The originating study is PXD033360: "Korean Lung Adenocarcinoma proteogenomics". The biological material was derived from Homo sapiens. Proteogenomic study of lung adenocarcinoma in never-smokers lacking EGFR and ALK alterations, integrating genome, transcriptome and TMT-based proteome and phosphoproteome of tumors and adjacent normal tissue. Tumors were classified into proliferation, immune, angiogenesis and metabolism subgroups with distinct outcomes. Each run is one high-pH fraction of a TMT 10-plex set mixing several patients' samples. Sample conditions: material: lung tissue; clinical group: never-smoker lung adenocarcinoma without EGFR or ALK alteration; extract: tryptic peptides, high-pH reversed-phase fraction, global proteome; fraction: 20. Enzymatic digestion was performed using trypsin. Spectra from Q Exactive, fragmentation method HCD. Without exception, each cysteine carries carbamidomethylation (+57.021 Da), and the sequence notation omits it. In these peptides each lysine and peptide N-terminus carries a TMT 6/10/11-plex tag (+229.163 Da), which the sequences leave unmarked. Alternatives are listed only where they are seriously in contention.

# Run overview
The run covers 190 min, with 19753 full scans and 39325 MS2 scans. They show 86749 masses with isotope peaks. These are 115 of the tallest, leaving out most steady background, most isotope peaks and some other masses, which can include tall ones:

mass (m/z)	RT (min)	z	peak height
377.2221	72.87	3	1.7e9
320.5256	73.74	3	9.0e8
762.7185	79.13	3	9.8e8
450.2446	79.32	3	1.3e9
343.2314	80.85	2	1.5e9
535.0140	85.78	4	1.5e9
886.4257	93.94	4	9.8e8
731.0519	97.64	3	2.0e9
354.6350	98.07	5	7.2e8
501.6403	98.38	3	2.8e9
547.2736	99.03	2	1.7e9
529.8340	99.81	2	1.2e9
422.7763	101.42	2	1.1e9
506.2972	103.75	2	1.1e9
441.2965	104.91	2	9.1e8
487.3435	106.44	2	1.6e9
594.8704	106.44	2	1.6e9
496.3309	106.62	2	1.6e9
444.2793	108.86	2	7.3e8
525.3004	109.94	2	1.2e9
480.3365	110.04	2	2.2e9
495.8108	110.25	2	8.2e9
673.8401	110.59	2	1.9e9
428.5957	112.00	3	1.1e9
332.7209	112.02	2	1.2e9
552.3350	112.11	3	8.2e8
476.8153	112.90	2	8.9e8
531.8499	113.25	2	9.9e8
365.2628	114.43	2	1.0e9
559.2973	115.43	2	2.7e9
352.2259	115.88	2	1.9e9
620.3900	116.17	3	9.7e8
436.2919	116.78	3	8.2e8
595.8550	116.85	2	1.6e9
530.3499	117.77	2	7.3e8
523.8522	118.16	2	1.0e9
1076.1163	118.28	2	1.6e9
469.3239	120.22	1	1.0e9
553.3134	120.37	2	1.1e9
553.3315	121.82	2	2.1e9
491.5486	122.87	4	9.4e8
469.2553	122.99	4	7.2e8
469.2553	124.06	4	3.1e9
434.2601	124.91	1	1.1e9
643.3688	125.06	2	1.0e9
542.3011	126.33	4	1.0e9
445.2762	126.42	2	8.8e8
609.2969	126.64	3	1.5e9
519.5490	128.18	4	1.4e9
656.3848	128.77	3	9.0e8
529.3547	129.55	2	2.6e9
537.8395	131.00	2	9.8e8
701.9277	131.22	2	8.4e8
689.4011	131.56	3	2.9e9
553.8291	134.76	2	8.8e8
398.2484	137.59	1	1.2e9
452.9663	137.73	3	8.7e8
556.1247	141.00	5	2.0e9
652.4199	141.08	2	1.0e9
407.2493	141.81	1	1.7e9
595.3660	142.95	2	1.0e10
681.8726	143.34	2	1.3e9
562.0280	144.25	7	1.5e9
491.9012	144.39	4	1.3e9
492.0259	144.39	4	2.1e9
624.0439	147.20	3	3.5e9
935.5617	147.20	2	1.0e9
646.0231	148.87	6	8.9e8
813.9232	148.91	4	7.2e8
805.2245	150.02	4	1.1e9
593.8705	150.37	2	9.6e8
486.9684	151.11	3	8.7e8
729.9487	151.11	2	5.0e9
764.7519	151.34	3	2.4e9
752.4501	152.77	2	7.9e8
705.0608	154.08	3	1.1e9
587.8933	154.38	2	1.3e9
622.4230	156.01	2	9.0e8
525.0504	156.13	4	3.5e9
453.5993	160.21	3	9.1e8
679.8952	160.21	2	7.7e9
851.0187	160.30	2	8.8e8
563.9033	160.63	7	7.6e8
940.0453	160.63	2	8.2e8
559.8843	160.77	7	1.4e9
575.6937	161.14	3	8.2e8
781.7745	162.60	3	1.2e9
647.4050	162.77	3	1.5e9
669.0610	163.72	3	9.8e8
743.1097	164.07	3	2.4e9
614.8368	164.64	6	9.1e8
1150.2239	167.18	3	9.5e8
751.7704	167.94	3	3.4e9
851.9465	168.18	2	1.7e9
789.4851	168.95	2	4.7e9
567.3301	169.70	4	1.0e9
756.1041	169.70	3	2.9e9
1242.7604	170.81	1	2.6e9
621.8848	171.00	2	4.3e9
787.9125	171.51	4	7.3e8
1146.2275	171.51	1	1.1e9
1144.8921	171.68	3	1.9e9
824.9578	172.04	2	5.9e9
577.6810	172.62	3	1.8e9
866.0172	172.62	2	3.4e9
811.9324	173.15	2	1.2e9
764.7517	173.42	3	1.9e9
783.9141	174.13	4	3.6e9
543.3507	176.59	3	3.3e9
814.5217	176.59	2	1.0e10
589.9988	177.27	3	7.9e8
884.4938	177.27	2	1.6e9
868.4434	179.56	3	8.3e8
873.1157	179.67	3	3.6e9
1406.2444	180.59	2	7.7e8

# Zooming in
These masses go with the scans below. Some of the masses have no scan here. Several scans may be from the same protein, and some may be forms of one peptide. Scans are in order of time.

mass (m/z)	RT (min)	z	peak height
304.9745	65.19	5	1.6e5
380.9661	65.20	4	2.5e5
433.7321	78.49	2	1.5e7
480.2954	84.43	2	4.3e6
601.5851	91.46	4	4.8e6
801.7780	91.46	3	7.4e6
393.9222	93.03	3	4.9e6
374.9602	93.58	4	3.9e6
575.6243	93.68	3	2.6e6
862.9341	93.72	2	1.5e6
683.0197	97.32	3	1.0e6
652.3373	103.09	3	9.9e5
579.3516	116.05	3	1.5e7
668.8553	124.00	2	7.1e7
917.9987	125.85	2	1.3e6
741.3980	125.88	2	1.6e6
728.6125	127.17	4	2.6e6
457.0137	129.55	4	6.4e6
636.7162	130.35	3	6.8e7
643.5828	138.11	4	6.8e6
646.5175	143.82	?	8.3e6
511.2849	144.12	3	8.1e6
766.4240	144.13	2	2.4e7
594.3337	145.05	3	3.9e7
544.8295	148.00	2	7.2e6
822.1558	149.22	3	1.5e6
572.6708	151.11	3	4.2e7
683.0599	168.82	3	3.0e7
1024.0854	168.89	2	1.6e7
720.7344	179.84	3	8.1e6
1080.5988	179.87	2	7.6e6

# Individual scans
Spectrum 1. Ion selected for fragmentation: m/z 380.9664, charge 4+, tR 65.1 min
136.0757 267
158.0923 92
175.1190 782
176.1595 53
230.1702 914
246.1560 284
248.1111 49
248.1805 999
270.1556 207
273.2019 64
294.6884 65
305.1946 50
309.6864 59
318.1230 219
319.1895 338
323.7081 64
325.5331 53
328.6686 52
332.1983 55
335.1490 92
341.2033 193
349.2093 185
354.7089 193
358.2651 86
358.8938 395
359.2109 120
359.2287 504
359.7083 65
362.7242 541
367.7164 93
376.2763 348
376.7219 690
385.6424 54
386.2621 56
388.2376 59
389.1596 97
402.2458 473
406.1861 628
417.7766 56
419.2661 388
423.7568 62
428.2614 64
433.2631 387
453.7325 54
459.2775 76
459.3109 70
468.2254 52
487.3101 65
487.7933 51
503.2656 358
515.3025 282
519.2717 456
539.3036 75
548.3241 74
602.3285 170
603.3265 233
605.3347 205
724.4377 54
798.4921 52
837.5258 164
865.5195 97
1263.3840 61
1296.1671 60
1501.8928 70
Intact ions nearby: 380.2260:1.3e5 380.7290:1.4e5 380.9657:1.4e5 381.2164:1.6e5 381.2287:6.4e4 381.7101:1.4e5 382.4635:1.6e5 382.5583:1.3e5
Identified fragments: y1 at 175.1190; y2 at 335.1490; y3 at 406.1861; y4 at 519.2717; y5²⁺ at 328.6686; b4²⁺ at 341.2033; b5²⁺ at 376.7219; b6 at 865.5195; b6²⁺ at 433.2631; y1-NH3 at 158.0923; y2-NH3 at 318.1230; y3-NH3 at 389.1596; b4-H2O²⁺ at 332.1983; b5-H2O²⁺ at 367.7164; a6 at 837.5258; cleaved tag at 230.1702
Interpretation: RGHTALHLACR
Match confidence: 98%
From: NF-kappa-B inhibitor beta (NFKBIB, Q15653)

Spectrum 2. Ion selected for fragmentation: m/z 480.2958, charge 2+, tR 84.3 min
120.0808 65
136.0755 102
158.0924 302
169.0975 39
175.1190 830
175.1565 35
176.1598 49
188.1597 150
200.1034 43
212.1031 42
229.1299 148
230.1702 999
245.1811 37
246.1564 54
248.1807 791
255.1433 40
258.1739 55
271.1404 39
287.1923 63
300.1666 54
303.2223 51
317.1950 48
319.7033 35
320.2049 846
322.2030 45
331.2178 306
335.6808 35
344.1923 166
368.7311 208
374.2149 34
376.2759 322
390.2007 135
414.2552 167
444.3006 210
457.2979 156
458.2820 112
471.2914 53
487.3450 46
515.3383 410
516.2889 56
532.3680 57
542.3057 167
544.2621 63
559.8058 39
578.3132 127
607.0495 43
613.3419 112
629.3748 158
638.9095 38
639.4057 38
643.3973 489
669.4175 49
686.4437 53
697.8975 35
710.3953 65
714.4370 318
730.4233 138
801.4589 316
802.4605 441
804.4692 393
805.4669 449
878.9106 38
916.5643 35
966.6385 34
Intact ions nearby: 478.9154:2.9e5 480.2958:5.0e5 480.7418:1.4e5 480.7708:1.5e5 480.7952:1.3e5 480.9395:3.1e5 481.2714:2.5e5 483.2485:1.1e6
Identified fragments: y1 at 175.1190; y2 at 246.1564; y3 at 317.1950; y5 at 516.2889; y6 at 629.3748; b1 at 331.2178; b2 at 444.3006; b3 at 515.3383; b4 at 643.3973; b5 at 714.4370; y1-NH3 at 158.0924; y2-NH3 at 229.1299; y3-NH3 at 300.1666; a1 at 303.2223; a3 at 487.3450; a5 at 686.4437; prec-H2O²⁺ at 471.2914; internal-AQA at 271.1404; cleaved tag at 230.1702
Interpretation: TLAQAAR
Match confidence: 99%
From: Talin-2 (TLN2, Q9Y4G6)

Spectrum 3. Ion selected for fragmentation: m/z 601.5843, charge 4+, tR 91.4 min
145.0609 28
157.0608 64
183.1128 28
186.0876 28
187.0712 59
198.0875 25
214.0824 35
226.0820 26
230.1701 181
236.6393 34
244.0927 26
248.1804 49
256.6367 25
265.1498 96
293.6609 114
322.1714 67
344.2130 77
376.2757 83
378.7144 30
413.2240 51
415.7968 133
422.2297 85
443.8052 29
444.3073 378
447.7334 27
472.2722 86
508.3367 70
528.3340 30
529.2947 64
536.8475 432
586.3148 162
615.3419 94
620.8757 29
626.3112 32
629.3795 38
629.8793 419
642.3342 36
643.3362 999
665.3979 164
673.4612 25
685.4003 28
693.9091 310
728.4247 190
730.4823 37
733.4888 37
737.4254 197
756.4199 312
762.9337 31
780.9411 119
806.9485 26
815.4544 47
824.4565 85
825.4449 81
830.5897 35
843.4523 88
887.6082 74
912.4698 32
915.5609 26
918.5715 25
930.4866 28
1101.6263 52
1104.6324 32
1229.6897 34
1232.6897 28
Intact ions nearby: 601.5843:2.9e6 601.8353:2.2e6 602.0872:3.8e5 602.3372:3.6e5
Identified fragments: y1 at 376.2757; y3 at 830.5897; y3²⁺ at 415.7968; y4 at 887.6082; y4²⁺ at 444.3073; y5²⁺ at 508.3367; y6²⁺ at 536.8475; y8²⁺ at 629.8793; y9²⁺ at 665.3979; y10²⁺ at 693.9091; y11²⁺ at 737.4254; y12²⁺ at 780.9411; y13²⁺ at 824.4565; b1 at 344.2130; b2 at 472.2722; b3 at 529.2947; b4 at 586.3148; b5 at 643.3362; b6 at 756.4199; b7 at 843.4523; b8 at 930.4866; y6-NH3²⁺ at 528.3340; y8-H2O²⁺ at 620.8757; y10-NH3²⁺ at 685.4003; y11-H2O²⁺ at 728.4247; y13-H2O²⁺ at 815.4544; b5-NH3 at 626.3112; b7-H2O at 825.4449; b8-H2O at 912.4698; a5 at 615.3419; internal-SG at 145.0609; internal-QG at 186.0876; internal-GE at 187.0712; internal-GEG-H2O at 226.0820; internal-GEG at 244.0927; cleaved tag at 230.1701
Interpretation: NQGGGLSSSGAGEGQGPKK
Match confidence: 99%
From: Bifunctional glutamate/proline--tRNA ligase (EPRS1, P07814)

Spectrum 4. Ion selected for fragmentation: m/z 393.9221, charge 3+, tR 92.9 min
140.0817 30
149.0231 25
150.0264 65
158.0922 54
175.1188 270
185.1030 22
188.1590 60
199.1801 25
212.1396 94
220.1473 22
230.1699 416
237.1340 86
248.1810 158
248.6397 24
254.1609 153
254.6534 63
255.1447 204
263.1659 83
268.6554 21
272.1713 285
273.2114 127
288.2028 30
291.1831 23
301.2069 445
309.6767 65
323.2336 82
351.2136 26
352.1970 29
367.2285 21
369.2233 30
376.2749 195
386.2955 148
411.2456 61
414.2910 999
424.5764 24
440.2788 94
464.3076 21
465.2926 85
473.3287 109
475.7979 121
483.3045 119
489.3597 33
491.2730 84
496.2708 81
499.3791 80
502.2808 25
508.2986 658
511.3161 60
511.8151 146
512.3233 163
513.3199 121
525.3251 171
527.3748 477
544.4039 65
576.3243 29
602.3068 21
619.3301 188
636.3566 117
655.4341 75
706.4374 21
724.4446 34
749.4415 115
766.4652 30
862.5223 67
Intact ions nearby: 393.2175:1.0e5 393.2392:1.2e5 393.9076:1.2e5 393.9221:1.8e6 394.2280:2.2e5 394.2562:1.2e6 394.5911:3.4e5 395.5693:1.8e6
Identified fragments: y1 at 175.1188; y2 at 272.1713; y4 at 525.3251; y4²⁺ at 263.1659; y6 at 766.4652; y7²⁺ at 440.2788; b1 at 301.2069; b2 at 414.2910; b3 at 527.3748; b4 at 655.4341; y1-NH3 at 158.0922; y2-H2O at 254.1609; y2-NH3 at 255.1447; y3-NH3 at 411.2456; y4-NH3 at 508.2986; y4-NH3²⁺ at 254.6534; y5-NH3 at 636.3566; y6-NH3 at 749.4415; y7-NH3 at 862.5223; a1 at 273.2114; a2 at 386.2955; a3 at 499.3791; internal-PRP at 351.2136; cleaved tag at 230.1699
Interpretation: ALLQPRPR
Match confidence: 99%
From: NF-kappa-B inhibitor beta (NFKBIB, Q15653)

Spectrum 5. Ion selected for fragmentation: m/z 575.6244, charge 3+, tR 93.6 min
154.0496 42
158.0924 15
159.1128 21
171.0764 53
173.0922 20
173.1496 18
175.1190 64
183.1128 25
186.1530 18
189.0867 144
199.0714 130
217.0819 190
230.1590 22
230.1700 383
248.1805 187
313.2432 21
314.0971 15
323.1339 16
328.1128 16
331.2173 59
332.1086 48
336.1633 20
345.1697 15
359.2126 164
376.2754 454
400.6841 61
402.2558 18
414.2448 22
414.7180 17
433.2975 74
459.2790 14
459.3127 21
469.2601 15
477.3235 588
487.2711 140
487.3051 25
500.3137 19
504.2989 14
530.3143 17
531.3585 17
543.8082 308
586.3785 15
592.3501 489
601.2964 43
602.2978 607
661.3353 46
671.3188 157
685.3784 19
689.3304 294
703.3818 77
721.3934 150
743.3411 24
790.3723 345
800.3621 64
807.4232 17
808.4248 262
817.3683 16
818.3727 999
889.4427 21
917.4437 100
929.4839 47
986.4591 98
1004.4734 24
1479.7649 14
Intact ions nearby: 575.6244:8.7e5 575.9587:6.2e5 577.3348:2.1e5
Identified fragments: y1 at 376.2754; y2 at 477.3235; y3 at 592.3501; y4 at 721.3934; y5 at 808.4248; b1 at 359.2126; b2 at 487.2711; b3 at 602.2978; b4 at 689.3304; b5 at 818.3727; b6 at 917.4437; b7 at 1004.4734; y2-H2O at 459.3127; y2-H2O²⁺ at 230.1590; y4-H2O at 703.3818; b2-H2O at 469.2601; b4-H2O at 671.3188; b5-H2O at 800.3621; b7-H2O at 986.4591; a1 at 331.2173; a2 at 459.2790; a4 at 661.3353; a5 at 790.3723; a6 at 889.4427; internal-SE-CO at 189.0867; internal-SE-H2O at 199.0714; internal-SE at 217.0819; internal-DSE-H2O at 314.0971; internal-DSE at 332.1086; cleaved tag at 230.1700
Interpretation: EQDSEVSEDTK
Match confidence: 99%
From: SWI/SNF complex subunit SMARCC1 (SMARCC1, Q92922)

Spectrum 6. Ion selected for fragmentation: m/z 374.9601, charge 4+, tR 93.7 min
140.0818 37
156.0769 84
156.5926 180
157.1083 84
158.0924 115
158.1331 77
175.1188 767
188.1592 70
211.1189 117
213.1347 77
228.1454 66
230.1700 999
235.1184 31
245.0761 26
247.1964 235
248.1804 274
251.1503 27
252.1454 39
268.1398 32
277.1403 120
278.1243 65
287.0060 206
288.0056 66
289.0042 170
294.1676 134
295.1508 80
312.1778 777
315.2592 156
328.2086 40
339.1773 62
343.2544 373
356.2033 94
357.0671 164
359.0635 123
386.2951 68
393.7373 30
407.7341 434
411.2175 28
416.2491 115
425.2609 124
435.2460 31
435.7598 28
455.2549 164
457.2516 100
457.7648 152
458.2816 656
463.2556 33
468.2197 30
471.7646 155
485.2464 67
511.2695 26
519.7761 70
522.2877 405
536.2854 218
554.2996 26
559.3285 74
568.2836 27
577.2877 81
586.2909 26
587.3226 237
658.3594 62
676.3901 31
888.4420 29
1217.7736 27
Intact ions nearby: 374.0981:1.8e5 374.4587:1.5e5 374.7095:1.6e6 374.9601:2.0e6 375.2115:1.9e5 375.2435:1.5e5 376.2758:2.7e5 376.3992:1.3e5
Identified fragments: y1 at 175.1188; y2 at 312.1778; y2²⁺ at 156.5926; y3 at 425.2609; y3²⁺ at 213.1347; y4 at 554.2996; y7²⁺ at 455.2549; y8²⁺ at 519.7761; y9²⁺ at 577.2877; b1 at 343.2544; b2 at 458.2816; b3 at 587.3226; b4 at 658.3594; b5²⁺ at 407.7341; b6²⁺ at 471.7646; b7²⁺ at 536.2854; y1-H2O at 157.1083; y1-NH3 at 158.0924; y2-H2O at 294.1676; y2-NH3 at 295.1508; y9-H2O²⁺ at 568.2836; b6-NH3²⁺ at 463.2556; a1 at 315.2592; a3 at 559.3285; internal-AR at 228.1454; internal-DE at 245.0761; internal-LH at 251.1503; internal-ARQ at 356.2033; internal-EARQ at 485.2464; cleaved tag at 230.1700
Interpretation: IDEARQELHR at M+1
Match confidence: 99%
From: ADP-ribosylation factor 6 (ARF6, P62330)

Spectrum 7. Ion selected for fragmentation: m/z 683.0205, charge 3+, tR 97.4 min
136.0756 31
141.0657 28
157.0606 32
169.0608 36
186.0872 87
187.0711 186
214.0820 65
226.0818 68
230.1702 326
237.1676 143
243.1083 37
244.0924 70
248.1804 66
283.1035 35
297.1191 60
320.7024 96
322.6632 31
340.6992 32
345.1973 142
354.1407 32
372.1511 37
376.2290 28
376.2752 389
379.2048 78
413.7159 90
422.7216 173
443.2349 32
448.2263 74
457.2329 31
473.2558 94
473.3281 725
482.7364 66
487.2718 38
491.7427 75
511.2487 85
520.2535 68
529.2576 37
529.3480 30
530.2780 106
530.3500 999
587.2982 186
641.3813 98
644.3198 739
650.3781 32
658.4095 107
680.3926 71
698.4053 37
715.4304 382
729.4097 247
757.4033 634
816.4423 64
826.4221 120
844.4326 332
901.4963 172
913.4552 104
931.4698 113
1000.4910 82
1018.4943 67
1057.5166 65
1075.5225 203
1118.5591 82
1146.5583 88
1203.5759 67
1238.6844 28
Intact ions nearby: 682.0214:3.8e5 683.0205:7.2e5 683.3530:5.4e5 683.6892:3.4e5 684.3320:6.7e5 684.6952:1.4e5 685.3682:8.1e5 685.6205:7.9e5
Identified fragments: y1 at 376.2752; y2 at 473.3281; y2²⁺ at 237.1676; y3 at 530.3500; y4 at 658.4095; y5 at 715.4304; y7 at 901.4963; b1 at 345.1973; b2 at 473.2558; b3 at 530.2780; b4 at 587.2982; b5 at 644.3198; b6 at 757.4033; b7 at 844.4326; b8 at 931.4698; b9 at 1018.4943; b10 at 1075.5225; b11 at 1146.5583; b12 at 1203.5759; y4-NH3 at 641.3813; y5-NH3 at 698.4053; b7-H2O at 826.4221; b8-H2O at 913.4552; b9-H2O at 1000.4910; b10-H2O at 1057.5166; a6 at 729.4097; a7 at 816.4423; a11 at 1118.5591; internal-GE-H2O at 169.0608; internal-QG at 186.0872; internal-GE at 187.0711; internal-GEG-H2O at 226.0818; internal-QGG at 243.1083; internal-GEG at 244.0924; internal-GEGQ at 372.1511; cleaved tag at 230.1702
Interpretation: N[Deamidated]QGGGLSSSGAGEGQGPK
Match confidence: 99%
From: Bifunctional glutamate/proline--tRNA ligase (EPRS1, P07814)

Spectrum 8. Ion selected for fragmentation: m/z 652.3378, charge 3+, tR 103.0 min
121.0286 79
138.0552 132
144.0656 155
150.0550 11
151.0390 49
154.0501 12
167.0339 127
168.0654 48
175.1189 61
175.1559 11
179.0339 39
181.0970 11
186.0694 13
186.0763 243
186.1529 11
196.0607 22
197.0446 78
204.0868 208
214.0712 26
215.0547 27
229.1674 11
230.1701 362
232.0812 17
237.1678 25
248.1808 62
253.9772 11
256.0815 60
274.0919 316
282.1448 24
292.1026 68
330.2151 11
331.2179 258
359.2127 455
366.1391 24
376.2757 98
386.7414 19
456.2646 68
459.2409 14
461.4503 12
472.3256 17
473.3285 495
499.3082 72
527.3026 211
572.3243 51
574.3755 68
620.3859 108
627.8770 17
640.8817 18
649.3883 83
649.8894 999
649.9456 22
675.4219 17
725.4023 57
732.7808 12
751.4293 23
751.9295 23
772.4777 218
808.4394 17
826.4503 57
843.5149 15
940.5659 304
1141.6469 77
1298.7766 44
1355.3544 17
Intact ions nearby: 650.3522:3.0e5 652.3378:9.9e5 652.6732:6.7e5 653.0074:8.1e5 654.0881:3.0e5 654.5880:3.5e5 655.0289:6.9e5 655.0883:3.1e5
Identified fragments: y1 at 376.2757; y2 at 473.3285; y2²⁺ at 237.1678; y3 at 574.3755; y4 at 675.4219; y5 at 772.4777; y5²⁺ at 386.7414; y6 at 843.5149; y7 at 940.5659; b1 at 359.2127; b2 at 456.2646; b3 at 527.3026; b5 at 725.4023; b6 at 826.4503; b6-H2O at 808.4394; a1 at 331.2179; a3 at 499.3082; ox HexNAc fragment at 138.0552; ox HexNAc fragment at 144.0656; ox HexNAc-2H2O at 168.0654; ox HexNAc-H2O at 186.0763; ox HexNAc at 204.0868; ox NeuAc-H2O at 274.0919; ox NeuAc at 292.1026; ox HexHexNAc at 366.1391; Y0²⁺ at 649.8894; Y1²⁺ at 751.4293; Y0 at 1298.7766; cleaved tag at 230.1701; Y1²⁺+i at 751.9295
Interpretation: EPAPTTPK, carrying O-linked sugar of composition HexNAc1Hex1NeuAc1 (+656.228 Da) at an undetermined site
Match confidence: 90%
From: Proteoglycan 4 (PRG4, Q92954)

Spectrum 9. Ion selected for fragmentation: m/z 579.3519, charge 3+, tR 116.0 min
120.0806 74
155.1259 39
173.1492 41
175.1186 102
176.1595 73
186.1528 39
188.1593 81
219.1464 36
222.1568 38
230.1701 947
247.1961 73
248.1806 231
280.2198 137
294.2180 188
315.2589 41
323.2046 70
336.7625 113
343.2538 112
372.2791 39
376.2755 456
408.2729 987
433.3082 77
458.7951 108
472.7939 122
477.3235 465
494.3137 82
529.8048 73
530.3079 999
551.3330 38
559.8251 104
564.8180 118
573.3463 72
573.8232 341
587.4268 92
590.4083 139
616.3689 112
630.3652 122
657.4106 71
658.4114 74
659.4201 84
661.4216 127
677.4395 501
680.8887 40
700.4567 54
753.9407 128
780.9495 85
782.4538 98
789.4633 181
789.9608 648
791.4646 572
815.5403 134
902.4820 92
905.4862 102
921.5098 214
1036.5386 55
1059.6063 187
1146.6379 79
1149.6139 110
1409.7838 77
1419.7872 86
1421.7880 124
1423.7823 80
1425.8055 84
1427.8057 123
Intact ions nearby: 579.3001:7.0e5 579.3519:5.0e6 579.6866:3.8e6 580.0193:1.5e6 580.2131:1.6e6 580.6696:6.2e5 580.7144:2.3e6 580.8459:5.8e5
Identified fragments: y1 at 376.2755; y2 at 477.3235; y3 at 590.4083; y4 at 677.4395; y6 at 921.5098; y7 at 1036.5386; y8 at 1149.6139; b1 at 587.4268; b1²⁺ at 294.2180; b3 at 815.5403; b3²⁺ at 408.2729; b4²⁺ at 472.7939; b5 at 1059.6063; b5²⁺ at 530.3079; b6 at 1146.6379; b6²⁺ at 573.8232; b7²⁺ at 630.3652; b8²⁺ at 680.8887; b6-H2O²⁺ at 564.8180; prec-H2O³⁺ at 573.3463; cleaved tag at 230.1701
Interpretation: KLDEDSLTK
Match confidence: 99%
From: Serine/threonine-protein kinase 4 (STK4, Q13043)

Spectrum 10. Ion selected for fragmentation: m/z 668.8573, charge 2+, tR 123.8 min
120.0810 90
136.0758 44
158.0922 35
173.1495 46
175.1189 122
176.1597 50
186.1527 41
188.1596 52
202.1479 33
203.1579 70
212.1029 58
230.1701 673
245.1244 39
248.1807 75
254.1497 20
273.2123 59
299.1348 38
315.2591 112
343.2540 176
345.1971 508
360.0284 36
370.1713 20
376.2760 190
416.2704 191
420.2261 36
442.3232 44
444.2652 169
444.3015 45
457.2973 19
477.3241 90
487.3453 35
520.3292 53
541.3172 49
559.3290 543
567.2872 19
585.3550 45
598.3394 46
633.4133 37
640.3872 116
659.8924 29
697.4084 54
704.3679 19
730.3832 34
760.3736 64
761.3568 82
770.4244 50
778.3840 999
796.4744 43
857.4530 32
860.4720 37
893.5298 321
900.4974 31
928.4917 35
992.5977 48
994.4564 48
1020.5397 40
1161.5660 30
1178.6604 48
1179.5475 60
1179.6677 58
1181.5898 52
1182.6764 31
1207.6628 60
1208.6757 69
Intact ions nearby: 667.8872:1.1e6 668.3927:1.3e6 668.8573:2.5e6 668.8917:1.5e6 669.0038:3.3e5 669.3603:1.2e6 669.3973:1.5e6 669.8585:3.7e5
Identified fragments: y1 at 175.1189; y5 at 567.2872; y7 at 778.3840; y9 at 994.4564; b1 at 343.2540; b2 at 444.3015; b3 at 559.3290; b5 at 770.4244; b6 at 857.4530; b7 at 928.4917; y1-NH3 at 158.0922; y2-NH3 at 245.1244; y7-H2O at 760.3736; y7-NH3 at 761.3568; b3-H2O at 541.3172; a1 at 315.2591; a7 at 900.4974; internal-PNS at 299.1348; internal-PNSA at 370.1713; immonium F at 120.0810; cleaved tag at 230.1701
Interpretation: LTDPNSAFSR
Match confidence: 99%
From: Mucin-5B (MUC5B, Q9HC84)
Likely also present: DVPGVYTK [z=2] - y1 at 376.2760; b2 at 444.2652; y2 at 477.3241; b4 at 598.3394; y3 at 640.3872; b5 at 697.4084; y5 at 796.4744; b6 at 860.4720; y6 at 893.5298; y7 at 992.5977

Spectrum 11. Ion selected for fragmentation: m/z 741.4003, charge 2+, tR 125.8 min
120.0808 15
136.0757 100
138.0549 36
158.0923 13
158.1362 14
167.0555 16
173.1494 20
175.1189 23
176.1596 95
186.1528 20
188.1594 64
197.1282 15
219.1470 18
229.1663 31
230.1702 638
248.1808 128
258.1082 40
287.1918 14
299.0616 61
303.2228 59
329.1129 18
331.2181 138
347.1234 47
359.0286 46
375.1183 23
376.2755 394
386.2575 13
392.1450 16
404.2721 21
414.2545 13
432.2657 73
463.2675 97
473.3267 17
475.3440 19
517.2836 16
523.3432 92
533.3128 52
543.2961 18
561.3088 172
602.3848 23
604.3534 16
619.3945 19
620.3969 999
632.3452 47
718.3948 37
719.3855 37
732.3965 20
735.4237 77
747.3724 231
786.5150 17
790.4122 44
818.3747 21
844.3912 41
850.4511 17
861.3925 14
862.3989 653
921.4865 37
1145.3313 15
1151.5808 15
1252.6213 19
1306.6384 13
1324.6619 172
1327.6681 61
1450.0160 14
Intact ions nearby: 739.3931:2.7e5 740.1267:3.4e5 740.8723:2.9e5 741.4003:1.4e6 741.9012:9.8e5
Identified fragments: y1 at 376.2755; y2 at 523.3432; y3 at 620.3969; y4 at 735.4237; y5 at 850.4511; y6 at 921.4865; y8 at 1151.5808; b1 at 331.2181; b2 at 432.2657; b3 at 561.3088; b4 at 632.3452; b5 at 747.3724; b6 at 862.3989; y3-H2O at 602.3848; y4-NH3 at 718.3948; b2-H2O at 414.2545; b3-H2O at 543.2961; b6-H2O at 844.3912; a1 at 303.2228; a2 at 404.2721; a3 at 533.3128; a4 at 604.3534; prec-H2O²⁺ at 732.3965; immonium F at 120.0808; cleaved tag at 230.1702
Interpretation: TTEADDPFK
Match confidence: 99%
From: SPARC-related modular calcium-binding protein 1 (SMOC1, Q9H4F8)

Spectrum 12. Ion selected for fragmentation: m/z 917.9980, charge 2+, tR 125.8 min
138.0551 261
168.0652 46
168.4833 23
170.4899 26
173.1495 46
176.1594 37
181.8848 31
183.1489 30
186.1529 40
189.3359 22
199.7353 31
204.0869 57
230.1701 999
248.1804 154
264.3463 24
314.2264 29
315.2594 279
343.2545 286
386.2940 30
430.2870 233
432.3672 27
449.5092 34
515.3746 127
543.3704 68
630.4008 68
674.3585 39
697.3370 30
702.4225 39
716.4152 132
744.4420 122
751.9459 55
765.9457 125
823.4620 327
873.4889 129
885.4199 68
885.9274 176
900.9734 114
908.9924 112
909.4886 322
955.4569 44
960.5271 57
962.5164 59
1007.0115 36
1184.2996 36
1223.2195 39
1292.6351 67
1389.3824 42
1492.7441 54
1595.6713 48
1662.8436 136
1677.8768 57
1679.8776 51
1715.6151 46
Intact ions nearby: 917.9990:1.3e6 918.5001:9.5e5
Identified fragments: y7 at 962.5164; y10 at 1292.6351; y12 at 1492.7441; b1 at 343.2545; b2 at 430.2870; b3 at 543.3704; b4 at 630.4008; b5 at 744.4420; b6 at 873.4889; b7 at 960.5271; b9²⁺ at 716.4152; b10²⁺ at 765.9457; b11²⁺ at 823.4620; a1 at 315.2594; a3 at 515.3746; prec-H2O²⁺ at 908.9924; prec-NH3²⁺ at 909.4886; cleaved tag at 230.1701
Interpretation: ISLSNESNKVN[Deamidated]GN
Match confidence: 80%
Other candidates: ISLSNESNKVNGN[Deamidated] 20%
Localization is not certain.
From: Glycogen phosphorylase, liver form (PYGL, P06737)

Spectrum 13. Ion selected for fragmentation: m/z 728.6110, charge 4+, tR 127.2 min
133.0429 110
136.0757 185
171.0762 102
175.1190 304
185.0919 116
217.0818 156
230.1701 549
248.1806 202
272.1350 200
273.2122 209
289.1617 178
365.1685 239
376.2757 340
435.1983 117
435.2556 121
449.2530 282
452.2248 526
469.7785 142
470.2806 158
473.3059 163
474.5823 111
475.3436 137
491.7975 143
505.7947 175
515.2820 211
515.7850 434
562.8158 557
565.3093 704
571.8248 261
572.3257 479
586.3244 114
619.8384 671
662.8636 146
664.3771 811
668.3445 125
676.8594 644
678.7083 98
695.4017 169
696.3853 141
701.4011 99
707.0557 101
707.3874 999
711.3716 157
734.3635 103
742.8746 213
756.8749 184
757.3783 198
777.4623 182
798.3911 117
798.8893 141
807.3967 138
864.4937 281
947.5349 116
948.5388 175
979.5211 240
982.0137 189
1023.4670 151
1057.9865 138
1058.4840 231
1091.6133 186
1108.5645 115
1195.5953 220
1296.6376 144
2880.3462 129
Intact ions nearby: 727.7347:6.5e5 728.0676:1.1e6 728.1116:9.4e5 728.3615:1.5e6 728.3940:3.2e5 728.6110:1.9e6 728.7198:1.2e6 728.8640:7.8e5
Identified fragments: y1 at 175.1190; y2 at 289.1617; y3 at 452.2248; y4 at 565.3093; y5 at 664.3771; y6 at 777.4623; y7 at 864.4937; y8 at 979.5211; y9 at 1108.5645; y10 at 1195.5953; y11 at 1296.6376; b6²⁺ at 449.2530; b7²⁺ at 505.7947; b8²⁺ at 562.8158; b9²⁺ at 619.8384; b10²⁺ at 676.8594; b11²⁺ at 756.8749; b12²⁺ at 807.3967; b16²⁺ at 1023.4670; y2-NH3 at 272.1350; y3-NH3 at 435.1983; b4-H2O at 695.4017; b4-NH3 at 696.3853; b10-NH3²⁺ at 668.3445; b12-H2O²⁺ at 798.3911; b12-NH3²⁺ at 798.8893; b17-H2O²⁺ at 1057.9865; b17-NH3²⁺ at 1058.4840; internal-PS at 185.0919; internal-SE at 217.0818; immonium C(cam) at 133.0429; immonium Y at 136.0757; cleaved tag at 230.1701; b11²⁺+i at 757.3783
Interpretation: ERPTPSLNNNCTTSEDSLVLYNR at M+2
Match confidence: 99%
From: Bifunctional glutamate/proline--tRNA ligase (EPRS1, P07814)

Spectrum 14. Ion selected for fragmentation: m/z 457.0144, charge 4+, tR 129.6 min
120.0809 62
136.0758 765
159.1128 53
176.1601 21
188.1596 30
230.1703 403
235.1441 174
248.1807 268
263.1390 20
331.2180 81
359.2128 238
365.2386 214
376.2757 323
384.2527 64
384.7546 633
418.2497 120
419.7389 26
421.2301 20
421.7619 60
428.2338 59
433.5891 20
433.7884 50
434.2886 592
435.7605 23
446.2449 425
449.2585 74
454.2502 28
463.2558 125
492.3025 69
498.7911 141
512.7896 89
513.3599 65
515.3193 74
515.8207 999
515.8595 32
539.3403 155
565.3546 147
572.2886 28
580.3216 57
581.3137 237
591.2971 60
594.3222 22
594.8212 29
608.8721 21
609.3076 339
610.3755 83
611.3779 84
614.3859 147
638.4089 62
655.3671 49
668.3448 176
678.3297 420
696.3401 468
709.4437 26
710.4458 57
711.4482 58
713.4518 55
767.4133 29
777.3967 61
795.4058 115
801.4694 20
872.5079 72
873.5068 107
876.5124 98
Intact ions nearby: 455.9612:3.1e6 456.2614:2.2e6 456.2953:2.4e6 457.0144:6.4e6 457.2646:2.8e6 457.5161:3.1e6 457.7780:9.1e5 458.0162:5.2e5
Identified fragments: no assignments
Interpretation: no confident match

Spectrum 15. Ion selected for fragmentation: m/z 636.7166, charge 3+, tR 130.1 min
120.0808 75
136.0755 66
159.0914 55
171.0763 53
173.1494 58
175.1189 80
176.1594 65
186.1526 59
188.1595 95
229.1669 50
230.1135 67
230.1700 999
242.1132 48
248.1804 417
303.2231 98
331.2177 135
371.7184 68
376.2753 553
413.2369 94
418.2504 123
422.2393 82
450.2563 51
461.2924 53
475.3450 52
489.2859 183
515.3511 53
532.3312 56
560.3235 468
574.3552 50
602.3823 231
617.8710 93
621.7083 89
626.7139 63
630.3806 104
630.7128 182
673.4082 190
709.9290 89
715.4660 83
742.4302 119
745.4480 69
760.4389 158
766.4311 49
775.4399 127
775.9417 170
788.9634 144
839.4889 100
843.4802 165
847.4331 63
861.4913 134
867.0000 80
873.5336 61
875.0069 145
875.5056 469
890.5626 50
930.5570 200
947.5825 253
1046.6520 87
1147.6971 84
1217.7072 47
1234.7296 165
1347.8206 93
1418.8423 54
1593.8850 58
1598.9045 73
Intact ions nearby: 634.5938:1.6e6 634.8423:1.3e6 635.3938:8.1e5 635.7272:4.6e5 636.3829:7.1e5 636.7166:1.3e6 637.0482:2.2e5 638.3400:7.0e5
Identified fragments: y1 at 376.2753; y6 at 890.5626; y7 at 947.5825; y8 at 1046.6520; y9 at 1147.6971; y9²⁺ at 574.3552; y10 at 1234.7296; y10²⁺ at 617.8710; y11 at 1347.8206; y12 at 1418.8423; y12²⁺ at 709.9290; y13²⁺ at 745.4480; y14²⁺ at 788.9634; b1 at 331.2177; b2 at 418.2504; b3 at 489.2859; b4 at 560.3235; b5 at 673.4082; b6 at 760.4389; b7 at 861.4913; b14²⁺ at 766.4311; y2-NH3 at 515.3511; y3-NH3 at 602.3823; y4-NH3 at 715.4660; y6-NH3 at 873.5336; y7-NH3 at 930.5570; y10-NH3 at 1217.7072; b6-H2O at 742.4302; b7-H2O at 843.4802; a1 at 303.2231; a3 at 461.2924; a4 at 532.3312; prec-H2O³⁺ at 630.3806; internal-SAA at 230.1135; cleaved tag at 230.1700; prec-H2O³⁺+i at 630.7128
Interpretation: TSAALSTVGSAISRK at M+1
Match confidence: 99%
From: Tumor protein D54 (TPD52L2, O43399)

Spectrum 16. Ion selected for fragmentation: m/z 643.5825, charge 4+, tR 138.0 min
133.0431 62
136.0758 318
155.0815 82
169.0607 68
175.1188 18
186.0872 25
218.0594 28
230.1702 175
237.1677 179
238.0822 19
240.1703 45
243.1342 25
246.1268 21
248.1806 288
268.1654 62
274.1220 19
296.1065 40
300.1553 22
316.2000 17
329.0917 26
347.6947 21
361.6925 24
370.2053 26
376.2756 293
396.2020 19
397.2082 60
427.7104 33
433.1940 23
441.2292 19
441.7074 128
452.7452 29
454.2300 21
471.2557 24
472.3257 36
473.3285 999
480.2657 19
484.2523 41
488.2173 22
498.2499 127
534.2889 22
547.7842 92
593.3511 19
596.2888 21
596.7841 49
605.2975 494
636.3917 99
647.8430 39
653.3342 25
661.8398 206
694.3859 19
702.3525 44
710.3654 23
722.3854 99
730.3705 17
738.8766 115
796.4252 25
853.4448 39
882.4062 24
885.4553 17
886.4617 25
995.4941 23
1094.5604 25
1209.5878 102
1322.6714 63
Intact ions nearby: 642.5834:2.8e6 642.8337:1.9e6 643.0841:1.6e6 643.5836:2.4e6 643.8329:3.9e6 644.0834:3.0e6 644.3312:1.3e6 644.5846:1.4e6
Identified fragments: y1 at 376.2756; y2 at 473.3285; y2²⁺ at 237.1677; y3 at 636.3917; y4 at 796.4252; y5 at 853.4448; b5²⁺ at 361.6925; b6 at 882.4062; b6²⁺ at 441.7074; b7 at 995.4941; b7²⁺ at 498.2499; b8 at 1094.5604; b8²⁺ at 547.7842; b9 at 1209.5878; b9²⁺ at 605.2975; b10 at 1322.6714; b10²⁺ at 661.8398; b11²⁺ at 710.3654; b12²⁺ at 738.8766; b6-NH3²⁺ at 433.1940; b9-H2O²⁺ at 596.2888; b9-NH3²⁺ at 596.7841; b12-NH3²⁺ at 730.3705; internal-PG at 155.0815; internal-GC at 218.0594; internal-LE at 243.1342; internal-CL-CO at 246.1268; internal-LPG at 268.1654; internal-CL at 274.1220; internal-GLE at 300.1553; internal-PGLE at 397.2082; internal-PGLEG at 454.2300; internal-CLVD at 488.2173; immonium C(cam) at 133.0431; immonium Y at 136.0758; cleaved tag at 230.1702
Interpretation: NPSGHCLVDLPGLEGCYPK
Match confidence: 99%
From: Mucin-5B (MUC5B, Q9HC84)

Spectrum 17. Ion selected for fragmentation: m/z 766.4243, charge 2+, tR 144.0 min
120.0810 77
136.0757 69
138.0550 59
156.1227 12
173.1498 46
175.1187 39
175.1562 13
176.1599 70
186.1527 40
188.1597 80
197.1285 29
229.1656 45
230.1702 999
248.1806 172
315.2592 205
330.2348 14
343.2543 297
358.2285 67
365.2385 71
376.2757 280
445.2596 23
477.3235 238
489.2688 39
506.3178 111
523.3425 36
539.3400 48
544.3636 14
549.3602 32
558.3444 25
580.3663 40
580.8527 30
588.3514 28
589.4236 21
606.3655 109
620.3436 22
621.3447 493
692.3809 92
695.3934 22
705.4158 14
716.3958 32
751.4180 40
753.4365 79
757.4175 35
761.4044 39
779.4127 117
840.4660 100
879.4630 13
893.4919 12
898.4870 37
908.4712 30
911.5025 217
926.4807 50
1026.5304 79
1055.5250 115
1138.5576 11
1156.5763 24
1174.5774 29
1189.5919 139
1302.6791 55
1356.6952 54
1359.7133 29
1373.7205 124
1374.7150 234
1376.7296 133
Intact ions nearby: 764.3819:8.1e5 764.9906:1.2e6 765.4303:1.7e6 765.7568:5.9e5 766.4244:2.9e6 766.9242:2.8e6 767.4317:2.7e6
Identified fragments: y1 at 376.2757; y2 at 477.3235; y3 at 606.3655; y4 at 753.4365; y5 at 840.4660; y6 at 911.5025; y7 at 1026.5304; y8 at 1189.5919; b1 at 343.2543; b2 at 506.3178; b3 at 621.3447; b4 at 692.3809; b5 at 779.4127; b6 at 926.4807; b7 at 1055.5250; b8 at 1156.5763; y3-H2O at 588.3514; y6-H2O at 893.4919; b5-H2O at 761.4044; b6-H2O at 908.4712; b8-H2O at 1138.5576; a1 at 315.2592; a5 at 751.4180; a6 at 898.4870; prec-H2O²⁺ at 757.4175; immonium F at 120.0810; immonium Y at 136.0757; cleaved tag at 230.1702
Interpretation: LYDASFETK
Match confidence: 99%
From: Destrin (DSTN, P60981)

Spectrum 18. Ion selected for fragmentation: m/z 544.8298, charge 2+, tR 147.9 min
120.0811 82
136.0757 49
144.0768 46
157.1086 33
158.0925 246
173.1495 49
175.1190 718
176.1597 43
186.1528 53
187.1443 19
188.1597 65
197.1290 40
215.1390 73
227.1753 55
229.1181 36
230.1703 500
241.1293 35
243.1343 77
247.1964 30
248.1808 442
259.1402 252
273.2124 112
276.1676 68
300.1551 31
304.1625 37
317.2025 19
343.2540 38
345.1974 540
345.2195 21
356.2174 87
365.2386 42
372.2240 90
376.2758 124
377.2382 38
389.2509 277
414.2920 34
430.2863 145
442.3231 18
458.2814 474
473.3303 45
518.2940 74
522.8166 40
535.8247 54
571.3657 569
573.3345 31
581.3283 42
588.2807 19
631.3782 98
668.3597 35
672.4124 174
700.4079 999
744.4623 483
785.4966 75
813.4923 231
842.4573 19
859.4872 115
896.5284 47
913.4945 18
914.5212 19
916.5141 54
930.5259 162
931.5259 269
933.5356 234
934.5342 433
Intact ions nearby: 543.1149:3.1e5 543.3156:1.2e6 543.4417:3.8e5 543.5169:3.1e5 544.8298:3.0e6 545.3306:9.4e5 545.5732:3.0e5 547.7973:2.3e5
Identified fragments: y1 at 175.1190; y2 at 276.1676; y3 at 389.2509; y4 at 518.2940; y5 at 631.3782; y6 at 744.4623; b1 at 345.1974; b2 at 458.2814; b3 at 571.3657; b4 at 700.4079; b5 at 813.4923; y1-H2O at 157.1086; y1-NH3 at 158.0925; y2-NH3 at 259.1402; y3-NH3 at 372.2240; b6-H2O at 896.5284; a1 at 317.2025; a2 at 430.2863; a4 at 672.4124; a5 at 785.4966; prec-H2O²⁺ at 535.8247; internal-LT-CO at 187.1443; internal-LT-H2O at 197.1290; internal-LT at 215.1390; internal-LL at 227.1753; internal-LE at 243.1343; internal-LLE at 356.2174; cleaved tag at 230.1703
Interpretation: DLLELTR
Match confidence: 99%
From: Neutrophil cytosol factor 4 (NCF4, Q15080)

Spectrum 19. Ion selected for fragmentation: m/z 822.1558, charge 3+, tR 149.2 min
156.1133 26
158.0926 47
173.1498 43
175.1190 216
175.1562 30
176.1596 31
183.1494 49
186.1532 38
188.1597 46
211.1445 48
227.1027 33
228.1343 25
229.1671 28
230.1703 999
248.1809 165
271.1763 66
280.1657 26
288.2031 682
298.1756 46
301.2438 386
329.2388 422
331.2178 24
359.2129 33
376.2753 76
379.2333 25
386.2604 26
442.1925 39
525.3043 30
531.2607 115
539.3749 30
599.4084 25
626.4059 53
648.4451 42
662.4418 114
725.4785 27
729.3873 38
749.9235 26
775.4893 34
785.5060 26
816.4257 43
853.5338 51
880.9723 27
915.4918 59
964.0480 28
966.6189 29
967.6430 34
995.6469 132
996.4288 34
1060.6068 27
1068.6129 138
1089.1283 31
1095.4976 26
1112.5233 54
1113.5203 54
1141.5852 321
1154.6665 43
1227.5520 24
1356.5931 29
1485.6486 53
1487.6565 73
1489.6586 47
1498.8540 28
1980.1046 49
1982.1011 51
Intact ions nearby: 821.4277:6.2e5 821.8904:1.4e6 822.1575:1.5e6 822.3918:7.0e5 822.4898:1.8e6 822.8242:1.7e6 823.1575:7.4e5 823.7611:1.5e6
Identified fragments: y1 at 175.1190; y2 at 288.2031; y6 at 729.3873; y7 at 816.4257; y8 at 915.4918; y10 at 1141.5852; y11 at 1498.8540; y11²⁺ at 749.9235; y17²⁺ at 1068.6129; b1 at 329.2388; b3 at 539.3749; b4 at 626.4059; b5 at 725.4785; b6 at 853.5338; b7 at 966.6189; b8²⁺ at 662.4418; b10²⁺ at 775.4893; b16²⁺ at 1089.1283; y1-NH3 at 158.0926; y2-NH3 at 271.1763; a1 at 301.2438; internal-PL-CO at 183.1494; internal-PL at 211.1445; internal-PE at 227.1027; internal-VQ at 228.1343; internal-PLS-H2O at 280.1657; internal-PLS at 298.1756; internal-PTQD at 442.1925; internal-PLSVQ at 525.3043; internal-QLK at 599.4084; cleaved tag at 230.1703
Interpretation: VPLSVQLKPEVSPTQDIR
Match confidence: 99%
From: RanBP-type and C3HC4-type zinc finger-containing protein 1 (RBCK1, Q9BYM8)

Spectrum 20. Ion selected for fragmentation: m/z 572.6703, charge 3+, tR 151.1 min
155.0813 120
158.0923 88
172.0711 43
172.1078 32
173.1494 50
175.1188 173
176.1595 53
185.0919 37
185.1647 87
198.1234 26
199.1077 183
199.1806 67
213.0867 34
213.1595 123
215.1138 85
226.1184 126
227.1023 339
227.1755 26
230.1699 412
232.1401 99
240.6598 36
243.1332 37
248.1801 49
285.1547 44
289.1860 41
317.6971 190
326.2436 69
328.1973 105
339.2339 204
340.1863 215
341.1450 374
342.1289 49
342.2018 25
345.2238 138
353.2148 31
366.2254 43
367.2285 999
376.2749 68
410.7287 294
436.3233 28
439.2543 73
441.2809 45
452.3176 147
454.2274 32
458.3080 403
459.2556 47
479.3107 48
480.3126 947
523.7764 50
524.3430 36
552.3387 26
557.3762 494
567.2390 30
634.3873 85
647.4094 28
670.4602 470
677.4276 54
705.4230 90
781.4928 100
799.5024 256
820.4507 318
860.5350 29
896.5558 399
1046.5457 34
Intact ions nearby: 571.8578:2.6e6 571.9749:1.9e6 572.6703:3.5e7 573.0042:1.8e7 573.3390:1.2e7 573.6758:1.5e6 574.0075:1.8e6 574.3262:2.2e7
Identified fragments: y1 at 175.1188; y2 at 232.1401; y3 at 345.2238; y4 at 458.3080; y5 at 557.3762; y6 at 670.4602; y7 at 799.5024; y8 at 896.5558; b1 at 367.2285; b2 at 480.3126; b2²⁺ at 240.6598; b3²⁺ at 289.1860; b4 at 634.3873; b4²⁺ at 317.6971; b5 at 705.4230; b5²⁺ at 353.2148; b6 at 820.4507; b6²⁺ at 410.7287; b7²⁺ at 459.2556; b8 at 1046.5457; b8²⁺ at 523.7764; y1-NH3 at 158.0923; y2-NH3 at 215.1138; y3-NH3 at 328.1973; y4-NH3 at 441.2809; y7-H2O at 781.4928; a1 at 339.2339; a2 at 452.3176; a5 at 677.4276; internal-PG at 155.0813; internal-DP-CO at 185.0919; internal-LV-CO at 185.1647; internal-PE-CO at 199.1077; internal-LL-CO at 199.1806; internal-DP at 213.0867; internal-LV at 213.1595; internal-PGA at 226.1184; internal-PE at 227.1023; internal-LL at 227.1755; internal-EL at 243.1332; internal-LVL at 326.2436; internal-PEL at 340.1863; internal-PGAD at 341.1450; internal-DPE at 342.1289; internal-ELV at 342.2018; internal-PELV at 439.2543; internal-PELVL at 552.3387; internal-PGADPE at 567.2390; cleaved tag at 230.1699
Interpretation: HLPGADPELVLLGR
Match confidence: 99%
From: Selenoprotein M (SELENOM, Q8WWX9)

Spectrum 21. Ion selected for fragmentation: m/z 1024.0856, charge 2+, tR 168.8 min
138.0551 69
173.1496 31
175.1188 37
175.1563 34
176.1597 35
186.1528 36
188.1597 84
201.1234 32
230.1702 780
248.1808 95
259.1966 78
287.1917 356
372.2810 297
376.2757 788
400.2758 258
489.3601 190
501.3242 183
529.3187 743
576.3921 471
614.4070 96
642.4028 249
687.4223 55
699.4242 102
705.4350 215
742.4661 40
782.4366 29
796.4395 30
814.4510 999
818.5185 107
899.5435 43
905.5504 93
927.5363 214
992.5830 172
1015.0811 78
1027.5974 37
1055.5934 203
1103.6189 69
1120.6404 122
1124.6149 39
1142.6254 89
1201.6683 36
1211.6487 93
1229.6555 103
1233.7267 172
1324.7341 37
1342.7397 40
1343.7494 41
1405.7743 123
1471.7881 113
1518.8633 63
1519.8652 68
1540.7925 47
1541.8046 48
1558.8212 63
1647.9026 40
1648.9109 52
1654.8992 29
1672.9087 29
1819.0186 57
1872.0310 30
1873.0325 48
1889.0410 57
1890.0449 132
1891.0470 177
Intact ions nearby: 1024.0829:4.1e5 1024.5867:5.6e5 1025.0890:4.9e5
Identified fragments: y1 at 376.2757; y2 at 489.3601; y3 at 576.3921; y4 at 705.4350; y5 at 818.5185; y6 at 905.5504; y7 at 992.5830; y8 at 1120.6404; y9 at 1233.7267; y11 at 1405.7743; y12 at 1518.8633; y13 at 1647.9026; b1 at 287.1917; b2 at 400.2758; b3 at 529.3187; b4 at 642.4028; b5 at 699.4242; b6 at 814.4510; b7 at 927.5363; b8 at 1055.5934; b9 at 1142.6254; b10 at 1229.6555; b11 at 1342.7397; b12 at 1471.7881; b13 at 1558.8212; y4-H2O at 687.4223; y8-NH3 at 1103.6189; b6-H2O at 796.4395; b9-H2O at 1124.6149; b10-H2O at 1211.6487; b11-H2O at 1324.7341; a1 at 259.1966; a2 at 372.2810; a3 at 501.3242; a4 at 614.4070; a7 at 899.5435; a8 at 1027.5974; a10 at 1201.6683; prec-H2O²⁺ at 1015.0811; internal-SI at 201.1234; cleaved tag at 230.1702; b11+i at 1343.7494; y12+i at 1519.8652; y13+i at 1648.9109
Interpretation: GIELGDIQSSIESIK
Match confidence: 99%
From: Oxysterol-binding protein-related protein 8 (OSBPL8, Q9BZF1)

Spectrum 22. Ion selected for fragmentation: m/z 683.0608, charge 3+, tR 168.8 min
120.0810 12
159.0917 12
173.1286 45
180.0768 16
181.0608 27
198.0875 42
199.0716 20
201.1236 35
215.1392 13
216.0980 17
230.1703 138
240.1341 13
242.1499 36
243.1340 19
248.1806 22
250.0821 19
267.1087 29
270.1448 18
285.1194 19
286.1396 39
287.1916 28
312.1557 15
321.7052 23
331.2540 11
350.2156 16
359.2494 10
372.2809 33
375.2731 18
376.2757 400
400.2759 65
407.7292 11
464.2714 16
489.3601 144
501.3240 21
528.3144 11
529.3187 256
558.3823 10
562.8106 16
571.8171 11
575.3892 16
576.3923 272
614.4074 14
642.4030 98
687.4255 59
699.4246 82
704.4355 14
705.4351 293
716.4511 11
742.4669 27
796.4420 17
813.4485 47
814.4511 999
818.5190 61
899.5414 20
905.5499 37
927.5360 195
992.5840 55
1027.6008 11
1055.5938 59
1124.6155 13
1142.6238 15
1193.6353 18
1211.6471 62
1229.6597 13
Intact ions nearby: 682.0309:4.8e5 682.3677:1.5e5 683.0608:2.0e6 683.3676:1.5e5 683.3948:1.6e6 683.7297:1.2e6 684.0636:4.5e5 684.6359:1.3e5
Same neutral mass as scan 21, at another charge and at about the same time. The peaks in common include scan 21's b10, y1, y2, y3, y4, y5, y6 and y7.
Identified fragments: y1 at 376.2757; y2 at 489.3601; y3 at 576.3923; y4 at 705.4351; y5 at 818.5190; y6 at 905.5499; y7 at 992.5840; b1 at 287.1916; b2 at 400.2759; b3 at 529.3187; b4 at 642.4030; b5 at 699.4246; b6 at 814.4511; b7 at 927.5360; b8 at 1055.5938; b9 at 1142.6238; b10 at 1229.6597; y1-NH3 at 359.2494; y3-H2O at 558.3823; y4-H2O at 687.4255; b6-H2O at 796.4420; b9-H2O at 1124.6155; b10-H2O at 1211.6471; a2 at 372.2809; a3 at 501.3240; a4 at 614.4074; a7 at 899.5414; a8 at 1027.6008; internal-SI-CO at 173.1286; internal-QS-H2O at 198.0875; internal-SI at 201.1236; internal-IE-CO at 215.1392; internal-QS at 216.0980; internal-IQ at 242.1499; internal-IE at 243.1340; internal-LGD at 286.1396; cleaved tag at 230.1703
Interpretation: GIELGDIQSSIESIK
Match confidence: 99%
From: Oxysterol-binding protein-related protein 8 (OSBPL8, Q9BZF1)

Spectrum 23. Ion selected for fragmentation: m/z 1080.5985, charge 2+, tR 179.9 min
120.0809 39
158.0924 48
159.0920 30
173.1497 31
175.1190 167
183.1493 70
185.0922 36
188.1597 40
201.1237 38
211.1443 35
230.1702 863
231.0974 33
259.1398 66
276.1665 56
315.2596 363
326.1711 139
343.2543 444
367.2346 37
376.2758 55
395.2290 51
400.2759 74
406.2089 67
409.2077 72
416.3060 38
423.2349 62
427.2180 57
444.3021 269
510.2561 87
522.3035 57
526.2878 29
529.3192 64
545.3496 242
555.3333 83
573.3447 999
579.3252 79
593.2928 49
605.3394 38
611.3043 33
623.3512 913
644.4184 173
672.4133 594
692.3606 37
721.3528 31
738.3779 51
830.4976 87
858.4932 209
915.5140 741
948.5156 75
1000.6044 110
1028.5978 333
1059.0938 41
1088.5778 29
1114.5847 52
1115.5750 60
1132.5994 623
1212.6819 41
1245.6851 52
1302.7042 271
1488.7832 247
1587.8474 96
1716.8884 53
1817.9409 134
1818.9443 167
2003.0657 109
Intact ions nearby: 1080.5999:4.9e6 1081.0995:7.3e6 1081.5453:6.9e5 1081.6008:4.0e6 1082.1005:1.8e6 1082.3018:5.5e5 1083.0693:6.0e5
Identified fragments: y1 at 175.1190; y2 at 276.1665; y3 at 423.2349; y4 at 522.3035; y5 at 623.3512; y6 at 738.3779; y8 at 948.5156; y10 at 1132.5994; y11 at 1245.6851; y12 at 1302.7042; y13 at 1488.7832; y14 at 1587.8474; y15 at 1716.8884; y16 at 1817.9409; b1 at 343.2543; b2 at 444.3021; b3 at 573.3447; b4 at 672.4133; b5 at 858.4932; b6 at 915.5140; b7 at 1028.5978; b9 at 1212.6819; y1-NH3 at 158.0924; y2-NH3 at 259.1398; y3-NH3 at 406.2089; y5-H2O at 605.3394; y6-NH3 at 721.3528; y10-H2O at 1114.5847; y10-NH3 at 1115.5750; b3-H2O at 555.3333; a1 at 315.2596; a2 at 416.3060; a3 at 545.3496; a4 at 644.4184; a5 at 830.4976; a7 at 1000.6044; internal-IP-CO at 183.1493; internal-PS at 185.0922; internal-TV at 201.1237; internal-IP at 211.1443; internal-TE at 231.0974; internal-PID at 326.1711; internal-IPSP at 395.2290; internal-PIDT at 427.2180; internal-PSPID at 510.2561; internal-PIDTV at 526.2878; internal-PSPIDT at 611.3043; immonium F at 120.0809; immonium W at 159.0920; cleaved tag at 230.1702; y16+i at 1818.9443
Interpretation: ITEVWGIPSPIDTVFTR
Match confidence: 99%
From: Proteoglycan 4 (PRG4, Q92954)

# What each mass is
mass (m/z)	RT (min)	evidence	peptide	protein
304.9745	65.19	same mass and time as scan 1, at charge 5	RGHTALHLACR	NFKBIB
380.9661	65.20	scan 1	RGHTALHLACR	NFKBIB
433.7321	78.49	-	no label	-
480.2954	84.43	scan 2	TLAQAAR	TLN2
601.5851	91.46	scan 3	NQGGGLSSSGAGEGQGPKK	EPRS1
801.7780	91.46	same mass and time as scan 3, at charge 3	NQGGGLSSSGAGEGQGPKK	EPRS1
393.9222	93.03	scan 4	ALLQPRPR	NFKBIB
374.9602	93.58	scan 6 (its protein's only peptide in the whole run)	IDEARQELHR at M+1	ARF6 (rests on one peptide)
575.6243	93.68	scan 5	EQDSEVSEDTK	SMARCC1
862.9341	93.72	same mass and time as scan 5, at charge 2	EQDSEVSEDTK	SMARCC1
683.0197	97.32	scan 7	N[Deamidated]QGGGLSSSGAGEGQGPK	EPRS1
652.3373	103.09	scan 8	EPAPTTPK plus O-linked sugar of composition HexNAc1Hex1NeuAc1 (+656.228 Da), site not determined	PRG4
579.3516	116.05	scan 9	KLDEDSLTK	STK4
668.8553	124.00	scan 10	LTDPNSAFSR	MUC5B
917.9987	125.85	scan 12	ISLSNESNKVN[Deamidated]GN (site uncertain)	PYGL
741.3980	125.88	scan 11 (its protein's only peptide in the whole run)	TTEADDPFK	SMOC1 (rests on one peptide)
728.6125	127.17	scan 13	ERPTPSLNNNCTTSEDSLVLYNR at M+2	EPRS1
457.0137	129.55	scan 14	no label	-
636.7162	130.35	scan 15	TSAALSTVGSAISRK at M+1	TPD52L2
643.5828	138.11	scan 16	NPSGHCLVDLPGLEGCYPK	MUC5B
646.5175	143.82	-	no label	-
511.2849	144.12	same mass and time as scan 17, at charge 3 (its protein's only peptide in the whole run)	LYDASFETK	DSTN (rests on one peptide)
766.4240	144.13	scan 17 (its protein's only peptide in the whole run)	LYDASFETK	DSTN (rests on one peptide)
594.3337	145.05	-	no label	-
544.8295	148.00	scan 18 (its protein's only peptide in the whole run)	DLLELTR	NCF4 (rests on one peptide)
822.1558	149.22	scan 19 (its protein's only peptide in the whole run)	VPLSVQLKPEVSPTQDIR	RBCK1 (rests on one peptide)
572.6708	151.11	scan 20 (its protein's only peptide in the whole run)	HLPGADPELVLLGR	SELENOM (rests on one peptide)
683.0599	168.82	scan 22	GIELGDIQSSIESIK	OSBPL8
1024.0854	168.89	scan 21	GIELGDIQSSIESIK	OSBPL8
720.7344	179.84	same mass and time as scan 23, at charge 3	ITEVWGIPSPIDTVFTR	PRG4
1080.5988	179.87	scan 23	ITEVWGIPSPIDTVFTR	PRG4

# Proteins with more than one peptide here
- Scans 1 and 4: 2 peptides of NF-kappa-B inhibitor beta (NFKBIB, Q15653). These scans cover residues 126-136 and 145-152 of its 356 residues.
- Scans 3, 7 and 13: 3 peptides of Bifunctional glutamate/proline--tRNA ligase (EPRS1, P07814). These scans cover residues 734-756 and 992-1010 of its 1512 residues.
- Scans 8 and 23: 2 peptides of Proteoglycan 4 (PRG4, Q92954). These scans cover residues 403-410 and 1185-1201 of its 1404 residues.
- Scans 10 and 16: 2 peptides of Mucin-5B (MUC5B, Q9HC84). These scans cover residues 625-634 and 1181-1199 of its 5762 residues.